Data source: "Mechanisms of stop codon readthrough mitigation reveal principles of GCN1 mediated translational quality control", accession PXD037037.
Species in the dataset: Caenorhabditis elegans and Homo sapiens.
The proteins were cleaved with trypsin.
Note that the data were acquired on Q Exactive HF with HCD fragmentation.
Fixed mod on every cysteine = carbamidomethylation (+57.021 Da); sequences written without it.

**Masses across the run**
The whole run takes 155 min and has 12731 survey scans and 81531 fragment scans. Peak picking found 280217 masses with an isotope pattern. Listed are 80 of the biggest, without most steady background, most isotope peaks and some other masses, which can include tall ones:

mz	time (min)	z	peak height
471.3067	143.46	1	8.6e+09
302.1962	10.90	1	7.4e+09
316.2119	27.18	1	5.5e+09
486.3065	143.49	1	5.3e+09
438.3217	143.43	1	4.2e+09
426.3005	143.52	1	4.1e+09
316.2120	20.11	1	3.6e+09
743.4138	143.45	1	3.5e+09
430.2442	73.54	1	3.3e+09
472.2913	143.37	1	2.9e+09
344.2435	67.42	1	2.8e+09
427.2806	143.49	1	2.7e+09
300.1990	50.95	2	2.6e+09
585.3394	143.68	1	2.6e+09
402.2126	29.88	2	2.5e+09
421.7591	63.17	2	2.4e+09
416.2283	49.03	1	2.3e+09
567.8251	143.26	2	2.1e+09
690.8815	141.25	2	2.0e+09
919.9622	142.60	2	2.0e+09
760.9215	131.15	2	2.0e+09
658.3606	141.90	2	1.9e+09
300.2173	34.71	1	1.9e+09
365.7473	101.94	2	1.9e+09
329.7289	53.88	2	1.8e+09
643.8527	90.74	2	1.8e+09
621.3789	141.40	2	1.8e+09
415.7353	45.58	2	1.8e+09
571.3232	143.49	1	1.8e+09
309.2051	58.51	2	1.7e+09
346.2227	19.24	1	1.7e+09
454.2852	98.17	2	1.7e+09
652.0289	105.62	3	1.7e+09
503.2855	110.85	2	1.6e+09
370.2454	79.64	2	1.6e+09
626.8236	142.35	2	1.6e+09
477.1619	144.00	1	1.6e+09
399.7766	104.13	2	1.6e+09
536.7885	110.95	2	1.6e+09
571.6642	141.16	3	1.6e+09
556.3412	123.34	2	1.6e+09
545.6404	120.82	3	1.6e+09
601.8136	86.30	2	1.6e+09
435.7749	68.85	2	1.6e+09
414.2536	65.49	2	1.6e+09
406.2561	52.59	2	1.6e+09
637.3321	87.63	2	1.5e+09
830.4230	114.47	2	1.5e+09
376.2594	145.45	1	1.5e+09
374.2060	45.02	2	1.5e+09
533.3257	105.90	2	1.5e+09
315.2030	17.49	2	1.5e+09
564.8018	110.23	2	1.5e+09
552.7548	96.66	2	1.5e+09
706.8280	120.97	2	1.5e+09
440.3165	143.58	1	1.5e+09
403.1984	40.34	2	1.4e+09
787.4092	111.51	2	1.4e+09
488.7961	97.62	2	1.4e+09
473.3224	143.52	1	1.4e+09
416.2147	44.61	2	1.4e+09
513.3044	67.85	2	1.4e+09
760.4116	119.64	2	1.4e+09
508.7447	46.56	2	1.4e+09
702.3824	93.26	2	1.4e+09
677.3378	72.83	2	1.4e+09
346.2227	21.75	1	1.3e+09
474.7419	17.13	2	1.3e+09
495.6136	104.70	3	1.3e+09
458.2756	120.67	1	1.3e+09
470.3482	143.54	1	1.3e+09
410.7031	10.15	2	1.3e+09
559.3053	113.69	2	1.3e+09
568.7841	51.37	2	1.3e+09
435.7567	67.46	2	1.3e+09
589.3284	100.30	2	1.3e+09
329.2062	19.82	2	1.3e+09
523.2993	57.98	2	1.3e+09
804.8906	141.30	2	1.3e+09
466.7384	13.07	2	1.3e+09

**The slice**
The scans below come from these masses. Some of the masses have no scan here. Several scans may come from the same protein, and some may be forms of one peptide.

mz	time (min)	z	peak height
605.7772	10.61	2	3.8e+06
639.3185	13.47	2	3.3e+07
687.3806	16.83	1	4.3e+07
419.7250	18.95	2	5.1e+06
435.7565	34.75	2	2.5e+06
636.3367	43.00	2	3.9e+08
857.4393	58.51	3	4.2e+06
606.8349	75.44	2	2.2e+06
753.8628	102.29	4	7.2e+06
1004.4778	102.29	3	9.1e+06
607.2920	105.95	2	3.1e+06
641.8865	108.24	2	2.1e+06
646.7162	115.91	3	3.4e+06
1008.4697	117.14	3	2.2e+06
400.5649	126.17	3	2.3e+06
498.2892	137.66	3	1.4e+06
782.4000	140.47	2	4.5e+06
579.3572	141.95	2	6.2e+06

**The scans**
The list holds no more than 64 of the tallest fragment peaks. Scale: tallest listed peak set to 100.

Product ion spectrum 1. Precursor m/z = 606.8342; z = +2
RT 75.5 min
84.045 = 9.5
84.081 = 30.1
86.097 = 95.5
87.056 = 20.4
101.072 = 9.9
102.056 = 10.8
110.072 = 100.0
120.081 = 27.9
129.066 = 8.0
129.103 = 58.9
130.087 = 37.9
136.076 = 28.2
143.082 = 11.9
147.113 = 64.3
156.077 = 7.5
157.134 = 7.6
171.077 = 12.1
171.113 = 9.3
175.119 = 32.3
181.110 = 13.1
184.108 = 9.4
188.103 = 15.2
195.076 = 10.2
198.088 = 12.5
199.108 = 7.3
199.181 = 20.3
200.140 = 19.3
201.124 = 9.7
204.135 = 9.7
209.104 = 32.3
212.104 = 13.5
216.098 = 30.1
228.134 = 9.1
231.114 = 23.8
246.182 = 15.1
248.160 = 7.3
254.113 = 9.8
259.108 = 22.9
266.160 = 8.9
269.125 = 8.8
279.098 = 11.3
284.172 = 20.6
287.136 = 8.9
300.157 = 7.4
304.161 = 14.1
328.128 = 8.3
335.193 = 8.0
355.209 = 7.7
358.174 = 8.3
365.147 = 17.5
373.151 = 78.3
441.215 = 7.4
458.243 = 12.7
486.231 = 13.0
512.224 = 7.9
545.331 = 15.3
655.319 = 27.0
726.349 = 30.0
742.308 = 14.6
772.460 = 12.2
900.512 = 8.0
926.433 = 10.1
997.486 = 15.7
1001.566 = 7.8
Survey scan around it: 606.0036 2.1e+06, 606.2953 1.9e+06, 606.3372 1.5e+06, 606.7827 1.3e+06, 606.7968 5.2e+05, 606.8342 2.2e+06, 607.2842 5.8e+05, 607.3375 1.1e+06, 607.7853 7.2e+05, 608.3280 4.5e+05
What each peak is:
147.113	y1 +K
246.182	y2 +V
545.331	y5 +AEV
772.460	y7 +NL
900.512	y8 +Q
1001.566	y9 +T
212.104	b2 +NP
441.215	b4 +TQ
129.103	y1-H2O
130.087	y1-NH3
195.076	b2-NH3
87.056	a1
184.108	a2
300.157	int AEV
84.045	Imm-E-H2O
84.081	Imm-K-NH3
86.097	Imm-L/I
101.072	Imm-Q
102.056	Imm-E
Proposed peptides: {"NPTQNLAEVVK": 0.99}

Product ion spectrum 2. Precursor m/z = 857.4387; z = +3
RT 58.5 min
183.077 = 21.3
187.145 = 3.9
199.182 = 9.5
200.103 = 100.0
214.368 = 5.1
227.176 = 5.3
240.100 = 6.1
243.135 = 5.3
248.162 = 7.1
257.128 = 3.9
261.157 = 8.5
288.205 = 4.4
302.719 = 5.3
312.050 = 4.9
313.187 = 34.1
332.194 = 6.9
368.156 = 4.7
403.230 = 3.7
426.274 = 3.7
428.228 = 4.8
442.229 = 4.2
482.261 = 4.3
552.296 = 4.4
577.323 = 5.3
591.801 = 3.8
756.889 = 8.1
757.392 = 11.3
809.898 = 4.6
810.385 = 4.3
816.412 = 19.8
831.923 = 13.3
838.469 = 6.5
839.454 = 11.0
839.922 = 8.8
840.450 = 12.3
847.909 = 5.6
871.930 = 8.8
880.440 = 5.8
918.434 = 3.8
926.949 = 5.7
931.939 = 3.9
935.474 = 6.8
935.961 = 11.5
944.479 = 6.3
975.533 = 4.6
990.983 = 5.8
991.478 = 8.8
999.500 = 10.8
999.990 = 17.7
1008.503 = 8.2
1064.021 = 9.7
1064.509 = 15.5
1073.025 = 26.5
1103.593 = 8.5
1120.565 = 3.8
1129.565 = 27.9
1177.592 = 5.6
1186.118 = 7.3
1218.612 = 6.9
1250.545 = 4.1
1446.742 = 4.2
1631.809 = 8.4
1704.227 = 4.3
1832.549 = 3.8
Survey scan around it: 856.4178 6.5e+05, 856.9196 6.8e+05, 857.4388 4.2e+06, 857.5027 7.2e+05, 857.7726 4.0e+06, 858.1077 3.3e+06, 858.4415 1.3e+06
What each peak is:
248.162	y2 +TK
482.261	y4 +YA
838.469	y7 +RVT
975.533	y8 +H
1103.593	y9 +Q
552.296	y9^2
1218.612	y10 +D
1446.742	y12 +EV
1631.809	y14 +GQ
816.412	y14^2
880.440	y15^2 +Q
944.479	y16^2 +Q
1008.503	y17^2 +Q
1073.025	y18^2 +E
1129.565	y19^2 +I
1186.118	y20^2 +I
200.103	b2 +AQ
313.187	b3 +I
426.274	b4 +I
871.930	y15-NH3^2
935.474	y16-H2O^2
999.500	y17-H2O^2
999.990	y17-NH3^2
1064.021	y18-H2O^2
1064.509	y18-NH3^2
1120.565	y19-H2O^2
1177.592	y20-NH3^2
183.077	b2-NH3
935.961	b16-H2O^2
199.182	int II-CO
227.176	int II
243.135	int IE
Proposed peptides: {"AQIIEQQQGQEVDQHRVTYATK": 0.99}

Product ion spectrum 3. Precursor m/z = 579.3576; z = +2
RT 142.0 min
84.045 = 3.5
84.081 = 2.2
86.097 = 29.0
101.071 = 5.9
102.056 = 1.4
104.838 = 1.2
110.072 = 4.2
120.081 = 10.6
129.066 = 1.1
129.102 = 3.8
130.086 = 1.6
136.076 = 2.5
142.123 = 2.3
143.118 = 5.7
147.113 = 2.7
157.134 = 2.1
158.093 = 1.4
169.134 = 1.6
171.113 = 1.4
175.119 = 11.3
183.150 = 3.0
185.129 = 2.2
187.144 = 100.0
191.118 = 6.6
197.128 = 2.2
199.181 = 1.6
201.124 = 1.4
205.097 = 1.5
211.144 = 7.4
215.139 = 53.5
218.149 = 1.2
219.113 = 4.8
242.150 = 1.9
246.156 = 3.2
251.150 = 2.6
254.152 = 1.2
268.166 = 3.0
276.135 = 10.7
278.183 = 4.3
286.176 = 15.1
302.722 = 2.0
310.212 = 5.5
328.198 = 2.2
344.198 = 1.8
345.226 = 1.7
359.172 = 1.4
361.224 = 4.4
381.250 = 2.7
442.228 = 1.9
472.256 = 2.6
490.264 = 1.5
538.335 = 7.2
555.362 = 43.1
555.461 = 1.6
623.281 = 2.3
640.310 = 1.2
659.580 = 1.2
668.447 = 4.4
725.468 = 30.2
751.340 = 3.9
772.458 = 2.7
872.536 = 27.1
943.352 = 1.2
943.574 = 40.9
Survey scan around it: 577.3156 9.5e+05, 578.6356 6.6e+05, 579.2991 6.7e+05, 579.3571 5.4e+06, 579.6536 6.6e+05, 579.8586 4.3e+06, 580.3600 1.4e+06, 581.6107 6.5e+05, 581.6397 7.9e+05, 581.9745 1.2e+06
What each peak is:
175.119	y1 +R
246.156	y2 +A
345.226	y3 +V
555.362	y5 +PL
278.183	y5^2
668.447	y6 +I
725.468	y7 +G
872.536	y8 +F
943.574	y9 +A
215.139	b2 +TL
286.176	b3 +A
490.264	b5 +FG
158.093	y1-NH3
328.198	y3-NH3
538.335	y5-NH3
197.128	b2-H2O
268.166	b3-H2O
472.256	b5-H2O
187.144	a2
143.118	int GI-CO
157.134	int LA-CO
171.113	int GI
183.150	int IP-CO
185.129	int LA
191.118	int AF-CO
205.097	int FG
211.144	int IP
219.113	int AF
276.135	int AFG
310.212	int PLV
381.250	int GIPL
86.097	Imm-L/I
120.081	Imm-F
Proposed peptides: {"TLAFGIPLVAR": 0.99}

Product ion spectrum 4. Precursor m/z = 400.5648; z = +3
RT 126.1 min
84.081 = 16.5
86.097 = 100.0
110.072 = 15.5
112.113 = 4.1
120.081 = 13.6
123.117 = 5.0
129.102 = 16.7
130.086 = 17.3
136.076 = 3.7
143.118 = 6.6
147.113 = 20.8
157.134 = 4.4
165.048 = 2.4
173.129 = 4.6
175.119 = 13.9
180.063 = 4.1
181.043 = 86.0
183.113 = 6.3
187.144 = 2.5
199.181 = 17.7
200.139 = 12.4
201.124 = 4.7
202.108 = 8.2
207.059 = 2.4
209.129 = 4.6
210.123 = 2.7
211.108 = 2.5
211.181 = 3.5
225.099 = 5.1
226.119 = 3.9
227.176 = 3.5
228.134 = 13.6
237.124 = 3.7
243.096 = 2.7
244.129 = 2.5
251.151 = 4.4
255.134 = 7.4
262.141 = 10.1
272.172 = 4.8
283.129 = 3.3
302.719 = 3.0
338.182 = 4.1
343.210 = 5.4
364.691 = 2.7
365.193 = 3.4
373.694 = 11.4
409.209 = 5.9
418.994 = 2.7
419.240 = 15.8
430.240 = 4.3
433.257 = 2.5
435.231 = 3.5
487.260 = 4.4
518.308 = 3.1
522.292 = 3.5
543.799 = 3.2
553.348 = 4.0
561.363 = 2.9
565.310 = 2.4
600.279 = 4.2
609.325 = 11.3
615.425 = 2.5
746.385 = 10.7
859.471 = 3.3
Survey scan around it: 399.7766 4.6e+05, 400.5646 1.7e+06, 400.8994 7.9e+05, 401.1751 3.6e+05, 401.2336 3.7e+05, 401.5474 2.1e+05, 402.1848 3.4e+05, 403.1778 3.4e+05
What each peak is:
147.113	y1 +K
262.141	y2 +D
409.209	y3 +F
522.292	y4 +L
609.325	y5 +S
746.385	y6 +H
373.694	y6^2
859.471	y7 +L
430.240	y7^2
487.260	y8^2 +N
543.799	y9^2 +L
227.176	b2 +LL
129.102	y1-H2O
130.086	y1-NH3
244.129	y2-H2O
364.691	y6-H2O^2
199.181	a2
173.129	int SL-CO
183.113	int SL-H2O
200.139	int LN-CO
201.124	int SL
225.099	int HS
228.134	int LN
251.151	int LH
338.182	int LHS
365.193	int NLH
84.081	Imm-K-NH3
86.097	Imm-L/I
110.072	Imm-H
120.081	Imm-F
Proposed peptides: {"LLNLHSLFDK": 0.99}

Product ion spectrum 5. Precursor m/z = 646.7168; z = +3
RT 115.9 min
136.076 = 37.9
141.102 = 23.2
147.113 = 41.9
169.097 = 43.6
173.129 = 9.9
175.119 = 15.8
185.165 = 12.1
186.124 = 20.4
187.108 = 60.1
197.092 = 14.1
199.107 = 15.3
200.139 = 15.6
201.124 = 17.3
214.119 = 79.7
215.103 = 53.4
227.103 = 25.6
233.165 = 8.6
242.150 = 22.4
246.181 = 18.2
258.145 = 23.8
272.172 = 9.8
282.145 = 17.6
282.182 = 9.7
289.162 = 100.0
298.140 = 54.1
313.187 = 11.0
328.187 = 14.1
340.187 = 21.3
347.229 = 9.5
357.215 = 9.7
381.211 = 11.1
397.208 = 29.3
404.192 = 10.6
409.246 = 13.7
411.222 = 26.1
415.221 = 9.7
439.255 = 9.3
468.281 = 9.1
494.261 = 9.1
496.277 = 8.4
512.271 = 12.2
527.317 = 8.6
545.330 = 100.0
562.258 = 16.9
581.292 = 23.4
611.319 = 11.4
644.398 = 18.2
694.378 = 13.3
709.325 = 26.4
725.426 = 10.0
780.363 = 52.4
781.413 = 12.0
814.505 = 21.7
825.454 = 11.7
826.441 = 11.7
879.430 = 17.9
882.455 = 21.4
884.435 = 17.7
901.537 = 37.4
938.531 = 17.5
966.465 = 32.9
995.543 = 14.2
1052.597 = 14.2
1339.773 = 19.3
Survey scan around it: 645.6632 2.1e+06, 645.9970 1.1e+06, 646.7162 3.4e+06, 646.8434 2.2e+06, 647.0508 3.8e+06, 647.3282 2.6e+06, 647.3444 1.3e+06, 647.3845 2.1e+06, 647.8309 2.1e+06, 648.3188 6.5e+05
What each peak is:
147.113	y1 +K
246.181	y2 +V
347.229	y3 +T
545.330	y5 +PT
644.398	y6 +V
814.505	y8 +GL
901.537	y9 +S
1339.773	y13
214.119	b2 +VN
313.187	b3 +V
825.454	b8
938.531	b9 +I
527.317	y5-H2O
197.092	b2-NH3
186.124	a2
258.145	int VSA
340.187	int PEI
357.215	int IVSG
439.255	int PEIV
468.281	int KPEI
Proposed peptides: {"VNVSAKPEIVSGLVPTTVK": 0.99}
Further peaks fit a co-eluting peptide: DVLSVAFSADNR, charge 2, m/z 647.33; its peaks: y1 175.119, b2 215.103, y2 289.162, b3 328.187, y3 404.192, b4 415.221, y5 562.258, y6 709.325, y7 780.363, y8 879.430, y9 966.465

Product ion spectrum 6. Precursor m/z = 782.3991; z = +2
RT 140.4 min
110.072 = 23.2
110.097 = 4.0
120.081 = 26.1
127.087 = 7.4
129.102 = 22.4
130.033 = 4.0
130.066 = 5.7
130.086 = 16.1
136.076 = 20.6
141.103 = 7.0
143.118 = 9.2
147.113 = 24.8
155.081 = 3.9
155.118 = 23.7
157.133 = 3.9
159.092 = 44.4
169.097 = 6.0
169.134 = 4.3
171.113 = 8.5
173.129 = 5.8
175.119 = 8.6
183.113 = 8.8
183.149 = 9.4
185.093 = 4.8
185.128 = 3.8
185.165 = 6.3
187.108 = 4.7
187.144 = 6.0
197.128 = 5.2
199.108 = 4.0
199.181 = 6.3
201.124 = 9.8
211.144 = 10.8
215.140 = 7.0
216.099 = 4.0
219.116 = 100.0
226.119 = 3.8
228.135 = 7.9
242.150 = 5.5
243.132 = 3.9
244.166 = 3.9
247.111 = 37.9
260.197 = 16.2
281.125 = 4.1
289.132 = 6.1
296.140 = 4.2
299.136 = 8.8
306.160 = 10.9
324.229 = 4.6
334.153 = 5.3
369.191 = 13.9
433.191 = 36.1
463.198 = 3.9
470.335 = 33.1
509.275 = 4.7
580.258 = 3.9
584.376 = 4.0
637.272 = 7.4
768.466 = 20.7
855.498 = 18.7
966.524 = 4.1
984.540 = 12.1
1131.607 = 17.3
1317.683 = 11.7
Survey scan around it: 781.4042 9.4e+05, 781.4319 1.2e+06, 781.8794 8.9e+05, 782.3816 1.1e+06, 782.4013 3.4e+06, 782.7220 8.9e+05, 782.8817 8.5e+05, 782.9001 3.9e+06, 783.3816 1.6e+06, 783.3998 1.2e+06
What each peak is:
147.113	y1 +K
260.197	y2 +L
470.335	y4 +PL
584.376	y5 +N
768.466	y7 +PS
855.498	y8 +S
984.540	y9 +E
1131.607	y10 +F
1317.683	y11 +W
247.111	b2 +M(+15.99)V
433.191	b3 +W
580.258	b4 +F
129.102	y1-H2O
130.086	y1-NH3
966.524	y9-H2O
183.113	b2-CH4SO
369.191	b3-CH4SO
219.116	a2
183.149	int PL-CO
185.093	int SP
211.144	int PL
281.125	int PSN-H2O
299.136	int PSN
306.160	int WF-CO
324.229	int PLL
334.153	int WF
463.198	int WFE
509.275	int PSNPL
120.081	Imm-F
159.092	Imm-W
Proposed peptides: {"M(+15.99)VWFESPSNPLLK": 0.99}

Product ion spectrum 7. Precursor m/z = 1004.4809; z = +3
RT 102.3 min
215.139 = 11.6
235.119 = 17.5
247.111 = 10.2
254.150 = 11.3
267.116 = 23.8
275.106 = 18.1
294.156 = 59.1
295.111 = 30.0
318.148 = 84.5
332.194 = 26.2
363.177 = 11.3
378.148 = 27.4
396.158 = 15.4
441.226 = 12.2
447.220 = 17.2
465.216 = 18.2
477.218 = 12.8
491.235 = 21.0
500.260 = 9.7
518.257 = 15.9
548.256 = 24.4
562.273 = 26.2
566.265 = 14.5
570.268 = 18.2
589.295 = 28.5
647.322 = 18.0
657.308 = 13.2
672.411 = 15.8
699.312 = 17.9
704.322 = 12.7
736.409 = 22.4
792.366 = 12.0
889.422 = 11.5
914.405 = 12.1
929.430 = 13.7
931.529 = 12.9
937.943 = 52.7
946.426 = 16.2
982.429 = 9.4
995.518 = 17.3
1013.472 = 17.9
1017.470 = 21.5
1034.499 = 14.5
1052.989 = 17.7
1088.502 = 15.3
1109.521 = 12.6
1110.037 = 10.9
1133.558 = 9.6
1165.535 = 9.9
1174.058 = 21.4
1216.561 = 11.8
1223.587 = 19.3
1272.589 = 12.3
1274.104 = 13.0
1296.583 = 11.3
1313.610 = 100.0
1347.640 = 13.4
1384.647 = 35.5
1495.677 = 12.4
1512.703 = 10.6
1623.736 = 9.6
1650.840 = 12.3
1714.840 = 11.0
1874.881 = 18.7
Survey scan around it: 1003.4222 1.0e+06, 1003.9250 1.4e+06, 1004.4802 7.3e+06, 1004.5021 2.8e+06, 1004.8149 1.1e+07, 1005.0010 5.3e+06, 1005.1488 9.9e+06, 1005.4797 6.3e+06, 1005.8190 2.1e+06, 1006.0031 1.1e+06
What each peak is:
332.194	y3 +NAK
447.220	y4 +D
518.257	y5 +A
589.295	y6 +A
704.322	y7 +D
946.426	y9 +NQ
1017.470	y10 +A
1088.502	y11 +A
1216.561	y13 +GA
1313.610	y14 +P
657.308	y14^2
1384.647	y15 +A
1512.703	y16 +Q
889.422	y18^2 +HQ
1874.881	y19 +P
937.943	y19^2
1052.989	y21^2 +TE
1109.521	y22^2 +I
1174.058	y23^2 +E
1223.587	y24^2 +V
1274.104	y25^2 +T
1347.640	y26^2 +F
318.148	b3 +AVM(+15.99)
465.216	b4 +F
566.265	b5 +T
1296.583	y14-NH3
1495.677	y16-NH3
1623.736	y17-NH3
929.430	y19-NH3^2
1165.535	y23-NH3^2
254.150	b3-CH4SO
548.256	b5-H2O
647.322	b6-H2O
215.139	int IT
235.119	int PH
247.111	int VM(+15.99)
267.116	int M(+15.99)F-CO
295.111	int M(+15.99)F
363.177	int PHQ
378.148	int M(+15.99)FT-H2O
396.158	int M(+15.99)FT
491.235	int PHQQ
562.273	int PHQQA
Proposed peptides: {"AVM(+15.99)FTVEITEPHQQAPGAAANQDAADNAK": 0.99}

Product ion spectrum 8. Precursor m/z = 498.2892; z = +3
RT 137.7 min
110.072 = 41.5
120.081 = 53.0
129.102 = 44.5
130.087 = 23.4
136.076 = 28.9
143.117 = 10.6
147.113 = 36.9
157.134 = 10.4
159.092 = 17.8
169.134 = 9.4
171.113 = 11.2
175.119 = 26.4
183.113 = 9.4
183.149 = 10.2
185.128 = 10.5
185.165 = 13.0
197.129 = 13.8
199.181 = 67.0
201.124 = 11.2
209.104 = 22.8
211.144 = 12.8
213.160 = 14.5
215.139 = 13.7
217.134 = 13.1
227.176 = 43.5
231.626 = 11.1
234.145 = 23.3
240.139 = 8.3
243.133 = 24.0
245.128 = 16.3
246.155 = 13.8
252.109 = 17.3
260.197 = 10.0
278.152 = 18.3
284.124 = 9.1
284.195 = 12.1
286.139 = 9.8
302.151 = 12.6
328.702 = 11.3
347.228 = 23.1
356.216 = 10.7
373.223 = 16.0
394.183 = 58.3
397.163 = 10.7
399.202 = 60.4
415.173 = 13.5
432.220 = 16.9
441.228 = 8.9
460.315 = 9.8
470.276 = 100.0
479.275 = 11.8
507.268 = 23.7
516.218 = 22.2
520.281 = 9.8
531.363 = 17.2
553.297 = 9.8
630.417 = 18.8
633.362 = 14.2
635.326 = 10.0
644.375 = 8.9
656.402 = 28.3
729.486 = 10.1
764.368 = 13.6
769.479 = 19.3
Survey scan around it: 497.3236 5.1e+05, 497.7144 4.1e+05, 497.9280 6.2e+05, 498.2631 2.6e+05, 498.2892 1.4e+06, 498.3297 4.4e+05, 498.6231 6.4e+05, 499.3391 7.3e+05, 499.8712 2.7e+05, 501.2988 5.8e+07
What each peak is:
147.113	y1 +K
234.145	y2 +S
347.228	y3 +L
460.315	y4 +I
630.417	y6 +VA
729.486	y7 +V
209.104	b2 +HA
394.183	b4 +AN
507.268	b5 +L
635.326	b6 +Q
764.368	b7 +E
432.220	b8^2 +V
129.102	y1-H2O
130.087	y1-NH3
479.275	a5
284.195	int VAI
110.072	Imm-H
Proposed peptides: {"HAANLQEVVAILSK": 0.99}

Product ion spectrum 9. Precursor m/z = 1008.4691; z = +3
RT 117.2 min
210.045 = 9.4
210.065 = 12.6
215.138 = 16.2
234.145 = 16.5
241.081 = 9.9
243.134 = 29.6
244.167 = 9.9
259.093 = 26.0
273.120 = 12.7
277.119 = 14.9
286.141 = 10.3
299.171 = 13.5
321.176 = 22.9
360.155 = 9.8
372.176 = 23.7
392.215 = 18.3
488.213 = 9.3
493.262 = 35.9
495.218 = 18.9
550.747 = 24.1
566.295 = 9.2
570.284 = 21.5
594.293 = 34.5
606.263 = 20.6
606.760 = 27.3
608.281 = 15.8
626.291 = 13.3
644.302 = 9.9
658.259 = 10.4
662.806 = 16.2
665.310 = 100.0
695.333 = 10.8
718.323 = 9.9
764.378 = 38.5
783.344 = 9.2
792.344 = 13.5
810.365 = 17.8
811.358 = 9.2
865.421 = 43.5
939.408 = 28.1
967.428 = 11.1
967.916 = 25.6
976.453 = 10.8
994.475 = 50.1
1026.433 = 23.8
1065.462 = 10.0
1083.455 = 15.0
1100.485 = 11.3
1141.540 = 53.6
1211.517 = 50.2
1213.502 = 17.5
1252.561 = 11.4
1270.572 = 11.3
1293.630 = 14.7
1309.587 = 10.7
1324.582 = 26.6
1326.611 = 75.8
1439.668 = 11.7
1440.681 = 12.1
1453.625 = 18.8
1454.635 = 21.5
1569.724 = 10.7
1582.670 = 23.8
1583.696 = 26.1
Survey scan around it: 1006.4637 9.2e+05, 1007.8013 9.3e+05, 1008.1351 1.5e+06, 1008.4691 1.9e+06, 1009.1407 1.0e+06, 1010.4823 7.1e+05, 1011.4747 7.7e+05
What each peak is:
234.145	y2 +SK
321.176	y3 +S
392.215	y4 +A
493.262	y5 +T
608.281	y6 +D
665.310	y7 +G
764.378	y8 +V
865.421	y9 +T
994.475	y10 +E
1141.540	y11 +F
1326.611	y13 +GQ
495.218	b4
594.293	b5 +V
695.333	b6 +T
810.365	b7 +D
939.408	b8 +E
1026.433	b9 +S
1083.455	b10 +G
1211.517	b11 +Q
606.263	b11^2
1324.582	b12 +L
662.806	b12^2
1453.625	b13 +E
1582.670	b14 +E
976.453	y10-H2O
1252.561	y12-NH3
626.291	y12-H2O^2
1309.587	y13-NH3
792.344	b7-H2O
1065.462	b10-H2O
718.323	b13-H2O^2
783.344	b14-NH3^2
566.295	a5
215.138	int LE-CO
241.081	int EE-H2O
243.134	int LE
259.093	int EE
273.120	int SGQ
277.119	int FE
299.171	int GQL
372.176	int LEE
606.760	b11^2 M+1
1454.635	b13 M+1
Proposed peptides: {"VEEHVTDESGQLEEIGQFETVGDTASSK selected as M+2": 0.99}

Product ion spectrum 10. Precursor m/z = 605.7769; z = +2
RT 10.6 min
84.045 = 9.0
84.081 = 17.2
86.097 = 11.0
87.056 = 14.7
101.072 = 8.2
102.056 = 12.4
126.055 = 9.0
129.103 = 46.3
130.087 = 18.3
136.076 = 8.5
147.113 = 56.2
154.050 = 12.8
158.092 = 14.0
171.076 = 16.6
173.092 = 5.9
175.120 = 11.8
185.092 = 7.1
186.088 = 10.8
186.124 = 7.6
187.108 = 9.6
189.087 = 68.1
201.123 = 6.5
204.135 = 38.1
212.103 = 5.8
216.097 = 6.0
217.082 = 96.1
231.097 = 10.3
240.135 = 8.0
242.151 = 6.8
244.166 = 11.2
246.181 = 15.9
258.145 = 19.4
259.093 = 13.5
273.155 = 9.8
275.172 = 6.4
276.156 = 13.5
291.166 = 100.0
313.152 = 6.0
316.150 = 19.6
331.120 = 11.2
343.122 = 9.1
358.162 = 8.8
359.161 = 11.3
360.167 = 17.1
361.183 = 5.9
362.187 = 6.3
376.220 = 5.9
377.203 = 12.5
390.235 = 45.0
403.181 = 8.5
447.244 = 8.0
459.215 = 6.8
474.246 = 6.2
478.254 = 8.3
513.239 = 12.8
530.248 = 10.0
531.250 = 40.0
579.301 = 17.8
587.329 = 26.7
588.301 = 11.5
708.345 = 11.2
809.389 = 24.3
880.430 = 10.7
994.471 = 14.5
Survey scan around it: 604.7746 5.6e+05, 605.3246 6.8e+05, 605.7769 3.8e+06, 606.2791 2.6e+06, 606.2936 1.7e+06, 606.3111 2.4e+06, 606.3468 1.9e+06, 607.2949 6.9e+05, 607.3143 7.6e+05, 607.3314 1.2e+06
What each peak is:
147.113	y1 +K
276.156	y2 +E
377.203	y3 +T
478.254	y4 +T
579.301	y5 +T
708.345	y6 +E
809.389	y7 +T
880.430	y8 +A
994.471	y9 +N
217.082	b2 +SE
129.103	y1-H2O
130.087	y1-NH3
258.145	y2-H2O
189.087	a2
403.181	int ATET
84.045	Imm-E-H2O
84.081	Imm-K-NH3
87.056	Imm-N
102.056	Imm-E
Proposed peptides: {"SENATETTTEK": 0.99}

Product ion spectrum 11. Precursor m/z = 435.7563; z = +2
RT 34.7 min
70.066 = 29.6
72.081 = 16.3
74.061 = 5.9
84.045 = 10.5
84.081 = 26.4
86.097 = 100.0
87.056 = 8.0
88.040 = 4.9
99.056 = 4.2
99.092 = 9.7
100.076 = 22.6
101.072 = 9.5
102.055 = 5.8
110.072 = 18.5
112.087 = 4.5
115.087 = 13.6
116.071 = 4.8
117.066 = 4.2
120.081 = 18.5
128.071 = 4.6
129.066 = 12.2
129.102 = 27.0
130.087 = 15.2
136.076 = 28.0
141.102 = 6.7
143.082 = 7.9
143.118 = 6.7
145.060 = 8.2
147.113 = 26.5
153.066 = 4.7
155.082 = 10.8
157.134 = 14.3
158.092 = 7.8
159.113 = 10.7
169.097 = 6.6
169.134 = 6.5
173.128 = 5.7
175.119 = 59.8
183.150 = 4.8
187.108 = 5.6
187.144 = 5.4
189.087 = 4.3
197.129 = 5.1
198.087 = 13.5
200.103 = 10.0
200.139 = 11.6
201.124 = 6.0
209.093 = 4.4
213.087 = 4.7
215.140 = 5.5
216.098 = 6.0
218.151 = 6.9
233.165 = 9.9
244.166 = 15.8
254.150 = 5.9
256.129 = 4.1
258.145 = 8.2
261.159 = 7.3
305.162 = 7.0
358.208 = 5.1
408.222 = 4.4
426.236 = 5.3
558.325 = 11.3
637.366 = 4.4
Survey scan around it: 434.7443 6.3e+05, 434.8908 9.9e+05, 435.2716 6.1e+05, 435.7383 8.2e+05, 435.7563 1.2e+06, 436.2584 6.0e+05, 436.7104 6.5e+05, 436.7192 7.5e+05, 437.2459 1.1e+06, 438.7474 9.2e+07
What each peak is: no assignments
Proposed peptides: no confident match

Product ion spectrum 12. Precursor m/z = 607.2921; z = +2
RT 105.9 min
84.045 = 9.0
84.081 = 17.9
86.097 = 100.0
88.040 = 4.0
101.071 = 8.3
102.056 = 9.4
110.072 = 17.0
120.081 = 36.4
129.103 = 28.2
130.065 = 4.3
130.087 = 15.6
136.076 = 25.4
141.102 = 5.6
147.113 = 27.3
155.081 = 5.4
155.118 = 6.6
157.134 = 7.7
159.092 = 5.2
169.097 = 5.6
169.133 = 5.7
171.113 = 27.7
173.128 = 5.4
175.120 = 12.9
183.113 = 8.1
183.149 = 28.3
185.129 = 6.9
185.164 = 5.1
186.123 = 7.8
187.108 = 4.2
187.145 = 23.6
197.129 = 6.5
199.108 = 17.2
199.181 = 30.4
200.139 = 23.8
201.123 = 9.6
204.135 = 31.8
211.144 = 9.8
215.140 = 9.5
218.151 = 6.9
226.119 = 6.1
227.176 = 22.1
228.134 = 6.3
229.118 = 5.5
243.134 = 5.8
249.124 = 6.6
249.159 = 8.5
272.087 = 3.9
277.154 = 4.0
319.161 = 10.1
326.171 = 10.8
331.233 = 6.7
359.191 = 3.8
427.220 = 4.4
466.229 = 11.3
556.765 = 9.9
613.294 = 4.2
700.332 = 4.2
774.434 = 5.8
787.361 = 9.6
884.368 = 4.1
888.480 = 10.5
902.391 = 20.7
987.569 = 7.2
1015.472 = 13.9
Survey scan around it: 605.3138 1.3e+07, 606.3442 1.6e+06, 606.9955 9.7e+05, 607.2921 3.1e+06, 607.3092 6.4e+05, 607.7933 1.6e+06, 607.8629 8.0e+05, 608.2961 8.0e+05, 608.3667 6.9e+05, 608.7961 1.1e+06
What each peak is:
147.113	y1 +K
204.135	y2 +G
319.161	y3 +D
466.229	y4 +F
613.294	y5 +F
700.332	y6 +S
787.361	y7 +S
902.391	y8 +D
1015.472	y9 +L
556.765	y10^2 +P
199.108	b2 +TP
427.220	b4 +LD
129.103	y1-H2O
130.087	y1-NH3
186.123	y2-H2O
187.108	y2-NH3
171.113	a2
183.149	int PL-CO
201.123	int LD-CO
211.144	int PL
229.118	int LD
326.171	int PLD
84.081	Imm-K-NH3
86.097	Imm-L/I
88.040	Imm-D
120.081	Imm-F
Proposed peptides: {"TPLDSSFFDGK": 0.99}

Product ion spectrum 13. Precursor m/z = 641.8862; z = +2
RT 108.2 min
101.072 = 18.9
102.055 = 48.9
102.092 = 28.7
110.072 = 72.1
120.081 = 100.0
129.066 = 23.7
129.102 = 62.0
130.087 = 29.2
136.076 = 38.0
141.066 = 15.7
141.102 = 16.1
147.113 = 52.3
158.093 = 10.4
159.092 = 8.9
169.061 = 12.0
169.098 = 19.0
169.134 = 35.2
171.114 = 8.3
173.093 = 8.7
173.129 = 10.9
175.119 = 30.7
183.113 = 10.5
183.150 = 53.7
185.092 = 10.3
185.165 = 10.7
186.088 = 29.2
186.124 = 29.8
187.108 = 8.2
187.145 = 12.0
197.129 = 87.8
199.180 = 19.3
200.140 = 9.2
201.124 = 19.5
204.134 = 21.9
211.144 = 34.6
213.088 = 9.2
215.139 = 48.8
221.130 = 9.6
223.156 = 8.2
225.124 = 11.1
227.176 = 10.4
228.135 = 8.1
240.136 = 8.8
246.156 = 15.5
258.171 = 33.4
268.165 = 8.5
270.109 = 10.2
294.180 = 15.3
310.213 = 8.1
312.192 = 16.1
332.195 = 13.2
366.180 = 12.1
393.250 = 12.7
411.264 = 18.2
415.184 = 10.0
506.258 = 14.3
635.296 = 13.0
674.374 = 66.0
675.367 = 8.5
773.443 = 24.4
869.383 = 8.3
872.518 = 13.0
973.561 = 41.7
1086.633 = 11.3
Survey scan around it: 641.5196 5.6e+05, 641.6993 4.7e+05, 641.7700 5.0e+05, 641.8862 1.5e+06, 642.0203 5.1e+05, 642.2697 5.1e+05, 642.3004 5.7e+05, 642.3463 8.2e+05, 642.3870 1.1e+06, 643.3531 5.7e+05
What each peak is:
147.113	y1 +K
674.374	y6
773.443	y7 +V
872.518	y8 +V
973.561	y9 +T
1086.633	y10 +L
197.129	b2 +VP
310.213	b3 +L
411.264	b4 +T
129.102	y1-H2O
130.087	y1-NH3
393.250	b4-H2O
169.134	a2
294.180	int PLT-H2O
312.192	int PLT
415.184	int PSET
102.055	Imm-E
Proposed peptides: {"VPLTVVPSETLK": 0.99}

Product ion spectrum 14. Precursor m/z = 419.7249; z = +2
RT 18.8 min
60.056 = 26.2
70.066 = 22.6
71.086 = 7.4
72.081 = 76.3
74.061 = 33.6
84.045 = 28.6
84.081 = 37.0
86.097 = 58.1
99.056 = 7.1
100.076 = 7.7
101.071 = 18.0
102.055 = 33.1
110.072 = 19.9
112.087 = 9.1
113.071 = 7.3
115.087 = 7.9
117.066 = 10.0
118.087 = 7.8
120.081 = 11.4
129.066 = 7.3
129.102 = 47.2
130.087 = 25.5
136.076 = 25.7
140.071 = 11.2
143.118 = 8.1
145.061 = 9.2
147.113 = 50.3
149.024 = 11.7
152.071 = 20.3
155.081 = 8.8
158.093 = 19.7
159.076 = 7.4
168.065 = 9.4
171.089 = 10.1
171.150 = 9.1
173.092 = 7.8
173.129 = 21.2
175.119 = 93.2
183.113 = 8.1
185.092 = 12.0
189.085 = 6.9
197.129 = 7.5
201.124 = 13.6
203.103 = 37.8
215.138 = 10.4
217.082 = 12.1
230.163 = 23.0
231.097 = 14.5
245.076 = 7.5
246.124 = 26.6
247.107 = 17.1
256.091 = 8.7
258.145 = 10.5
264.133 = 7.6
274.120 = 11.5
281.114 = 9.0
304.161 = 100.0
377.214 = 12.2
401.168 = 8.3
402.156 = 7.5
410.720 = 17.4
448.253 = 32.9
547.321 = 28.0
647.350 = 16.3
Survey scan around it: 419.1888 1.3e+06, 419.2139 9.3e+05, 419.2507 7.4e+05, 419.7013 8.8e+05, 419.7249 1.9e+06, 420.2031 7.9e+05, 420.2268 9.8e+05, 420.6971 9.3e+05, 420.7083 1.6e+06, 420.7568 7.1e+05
What each peak is:
175.119	y1 +R
377.214	y3 +TT
448.253	y4 +A
547.321	y5 +V
158.093	y1-NH3
274.120	b2-H2O
101.071	a1
264.133	a2
410.720	precursor-H2O^2
72.081	Imm-V
74.061	Imm-T
84.045	Imm-Q-NH3
112.087	Imm-R-NH3
136.076	Imm-Y
Proposed peptides: {"QYVATTR": 0.95}

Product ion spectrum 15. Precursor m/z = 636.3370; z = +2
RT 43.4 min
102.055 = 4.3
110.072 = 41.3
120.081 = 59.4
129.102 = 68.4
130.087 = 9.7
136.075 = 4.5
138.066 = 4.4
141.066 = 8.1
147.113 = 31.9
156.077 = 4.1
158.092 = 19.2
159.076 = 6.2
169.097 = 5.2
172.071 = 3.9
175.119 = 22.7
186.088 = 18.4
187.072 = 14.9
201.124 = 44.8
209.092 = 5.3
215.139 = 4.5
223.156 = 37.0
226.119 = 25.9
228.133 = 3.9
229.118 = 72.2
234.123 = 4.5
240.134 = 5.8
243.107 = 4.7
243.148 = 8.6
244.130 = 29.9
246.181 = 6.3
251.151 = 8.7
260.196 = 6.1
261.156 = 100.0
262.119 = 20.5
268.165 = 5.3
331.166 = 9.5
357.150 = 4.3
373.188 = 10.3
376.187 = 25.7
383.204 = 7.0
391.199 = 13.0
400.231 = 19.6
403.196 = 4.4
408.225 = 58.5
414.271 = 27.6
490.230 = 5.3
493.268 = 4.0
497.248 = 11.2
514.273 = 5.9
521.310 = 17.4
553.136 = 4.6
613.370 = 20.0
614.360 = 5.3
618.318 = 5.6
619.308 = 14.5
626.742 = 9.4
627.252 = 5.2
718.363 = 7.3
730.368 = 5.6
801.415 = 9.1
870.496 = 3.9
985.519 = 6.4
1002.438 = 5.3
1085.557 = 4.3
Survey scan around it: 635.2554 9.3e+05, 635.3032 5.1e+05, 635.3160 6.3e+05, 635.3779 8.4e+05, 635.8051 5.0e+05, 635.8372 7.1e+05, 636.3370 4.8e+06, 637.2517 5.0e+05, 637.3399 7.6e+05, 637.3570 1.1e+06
What each peak is:
175.119	y1 +R
613.370	y5
870.496	y7 +EK
985.519	y8 +D
493.268	y8^2
187.072	b2 +GE
158.092	y1-NH3
159.076	a2
102.055	Imm-E
Proposed peptides: {"GEVDEKPEIVR selected as M+1": 0.50, "other": 0.50}

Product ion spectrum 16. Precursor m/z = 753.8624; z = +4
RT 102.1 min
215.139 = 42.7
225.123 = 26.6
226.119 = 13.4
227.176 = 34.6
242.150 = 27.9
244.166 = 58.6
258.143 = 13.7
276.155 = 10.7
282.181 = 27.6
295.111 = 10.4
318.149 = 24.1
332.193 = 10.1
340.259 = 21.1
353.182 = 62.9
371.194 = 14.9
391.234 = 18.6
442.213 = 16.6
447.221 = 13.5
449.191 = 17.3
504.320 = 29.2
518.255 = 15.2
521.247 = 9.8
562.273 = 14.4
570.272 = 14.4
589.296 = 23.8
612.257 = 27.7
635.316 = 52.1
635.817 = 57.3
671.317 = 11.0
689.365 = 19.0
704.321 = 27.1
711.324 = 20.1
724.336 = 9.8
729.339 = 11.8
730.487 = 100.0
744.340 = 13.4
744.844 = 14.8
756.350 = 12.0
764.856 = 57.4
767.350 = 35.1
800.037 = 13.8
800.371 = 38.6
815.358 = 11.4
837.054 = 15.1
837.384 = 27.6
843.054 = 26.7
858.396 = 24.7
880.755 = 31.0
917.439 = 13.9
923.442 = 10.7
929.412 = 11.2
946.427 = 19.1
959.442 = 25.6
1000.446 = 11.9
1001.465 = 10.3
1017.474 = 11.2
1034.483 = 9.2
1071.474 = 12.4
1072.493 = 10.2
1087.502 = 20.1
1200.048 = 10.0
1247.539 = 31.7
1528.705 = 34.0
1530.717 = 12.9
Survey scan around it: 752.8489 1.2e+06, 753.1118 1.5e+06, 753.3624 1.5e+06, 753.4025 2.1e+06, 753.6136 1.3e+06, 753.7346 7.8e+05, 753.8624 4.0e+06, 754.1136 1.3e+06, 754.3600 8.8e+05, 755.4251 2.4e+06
What each peak is:
332.193	y3 +NAK
447.221	y4 +D
518.255	y5 +A
589.296	y6 +A
704.321	y7 +D
946.427	y9 +NQ
1017.474	y10 +A
318.149	b3 +AVM(+15.99)
815.358	y8-NH3
929.412	y9-NH3
1000.446	y10-NH3
1071.474	y11-NH3
Proposed peptides: {"AVM(+15.99)FTVEITEPHQQAPGAAANQDAADNAK selected as M+1": 0.65, "AVMFTVEITEPHQQAP(+15.99)GAAANQDAADNAK selected as M+1": 0.20}

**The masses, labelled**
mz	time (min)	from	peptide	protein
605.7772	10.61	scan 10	SENATETTTEK	ATP-dependent RNA helicase (P91340)
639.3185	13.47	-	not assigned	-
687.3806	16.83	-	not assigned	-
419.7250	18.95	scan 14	QYVATTR	nep-22
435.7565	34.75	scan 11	not assigned	-
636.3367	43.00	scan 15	GEVDEKPEIVR selected as M+1 (only a guess)	unc-89, if the peptide is right
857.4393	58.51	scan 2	AQIIEQQQGQEVDQHRVTYATK	taap-1
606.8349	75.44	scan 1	NPTQNLAEVVK	lotr-1
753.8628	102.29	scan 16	AVM(+15.99)FTVEITEPHQQAPGAAANQDAADNAK selected as M+1 (site uncertain)	sel-9
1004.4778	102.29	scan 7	AVM(+15.99)FTVEITEPHQQAPGAAANQDAADNAK	sel-9
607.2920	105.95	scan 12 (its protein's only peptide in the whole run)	TPLDSSFFDGK	pir-1 (rests on one peptide)
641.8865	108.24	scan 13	VPLTVVPSETLK	unc-89
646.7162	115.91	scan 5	VNVSAKPEIVSGLVPTTVK	unc-89
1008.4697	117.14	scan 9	VEEHVTDESGQLEEIGQFETVGDTASSK selected as M+2	unc-89
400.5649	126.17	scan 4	LLNLHSLFDK	lotr-1
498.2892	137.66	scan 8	HAANLQEVVAILSK	IBR domain-containing protein (H2KYE2)
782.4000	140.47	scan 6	M(+15.99)VWFESPSNPLLK	cth-2
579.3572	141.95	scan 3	TLAFGIPLVAR	ATP-dependent RNA helicase (P91340)

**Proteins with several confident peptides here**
- Scans 1 and 4: 2 peptides of HTH OST-type domain-containing protein (lotr-1, A5Z2T6). These scans cover residues 433-443 and 798-807 of its 855 residues.
- Scans 3 and 10: 2 peptides of ATP-dependent RNA helicase (CELE_F55F8.2, P91340). These scans cover residues 112-122 and 207-217 of its 746 residues.
- Scans 5, 9 and 13: 3 peptides of Muscle M-line assembly protein unc-89 (unc-89, O01761). These scans cover residues 3782-3809, 4103-4114 and 4296-4314 of its 8081 residues. Scan 15 may belong here too.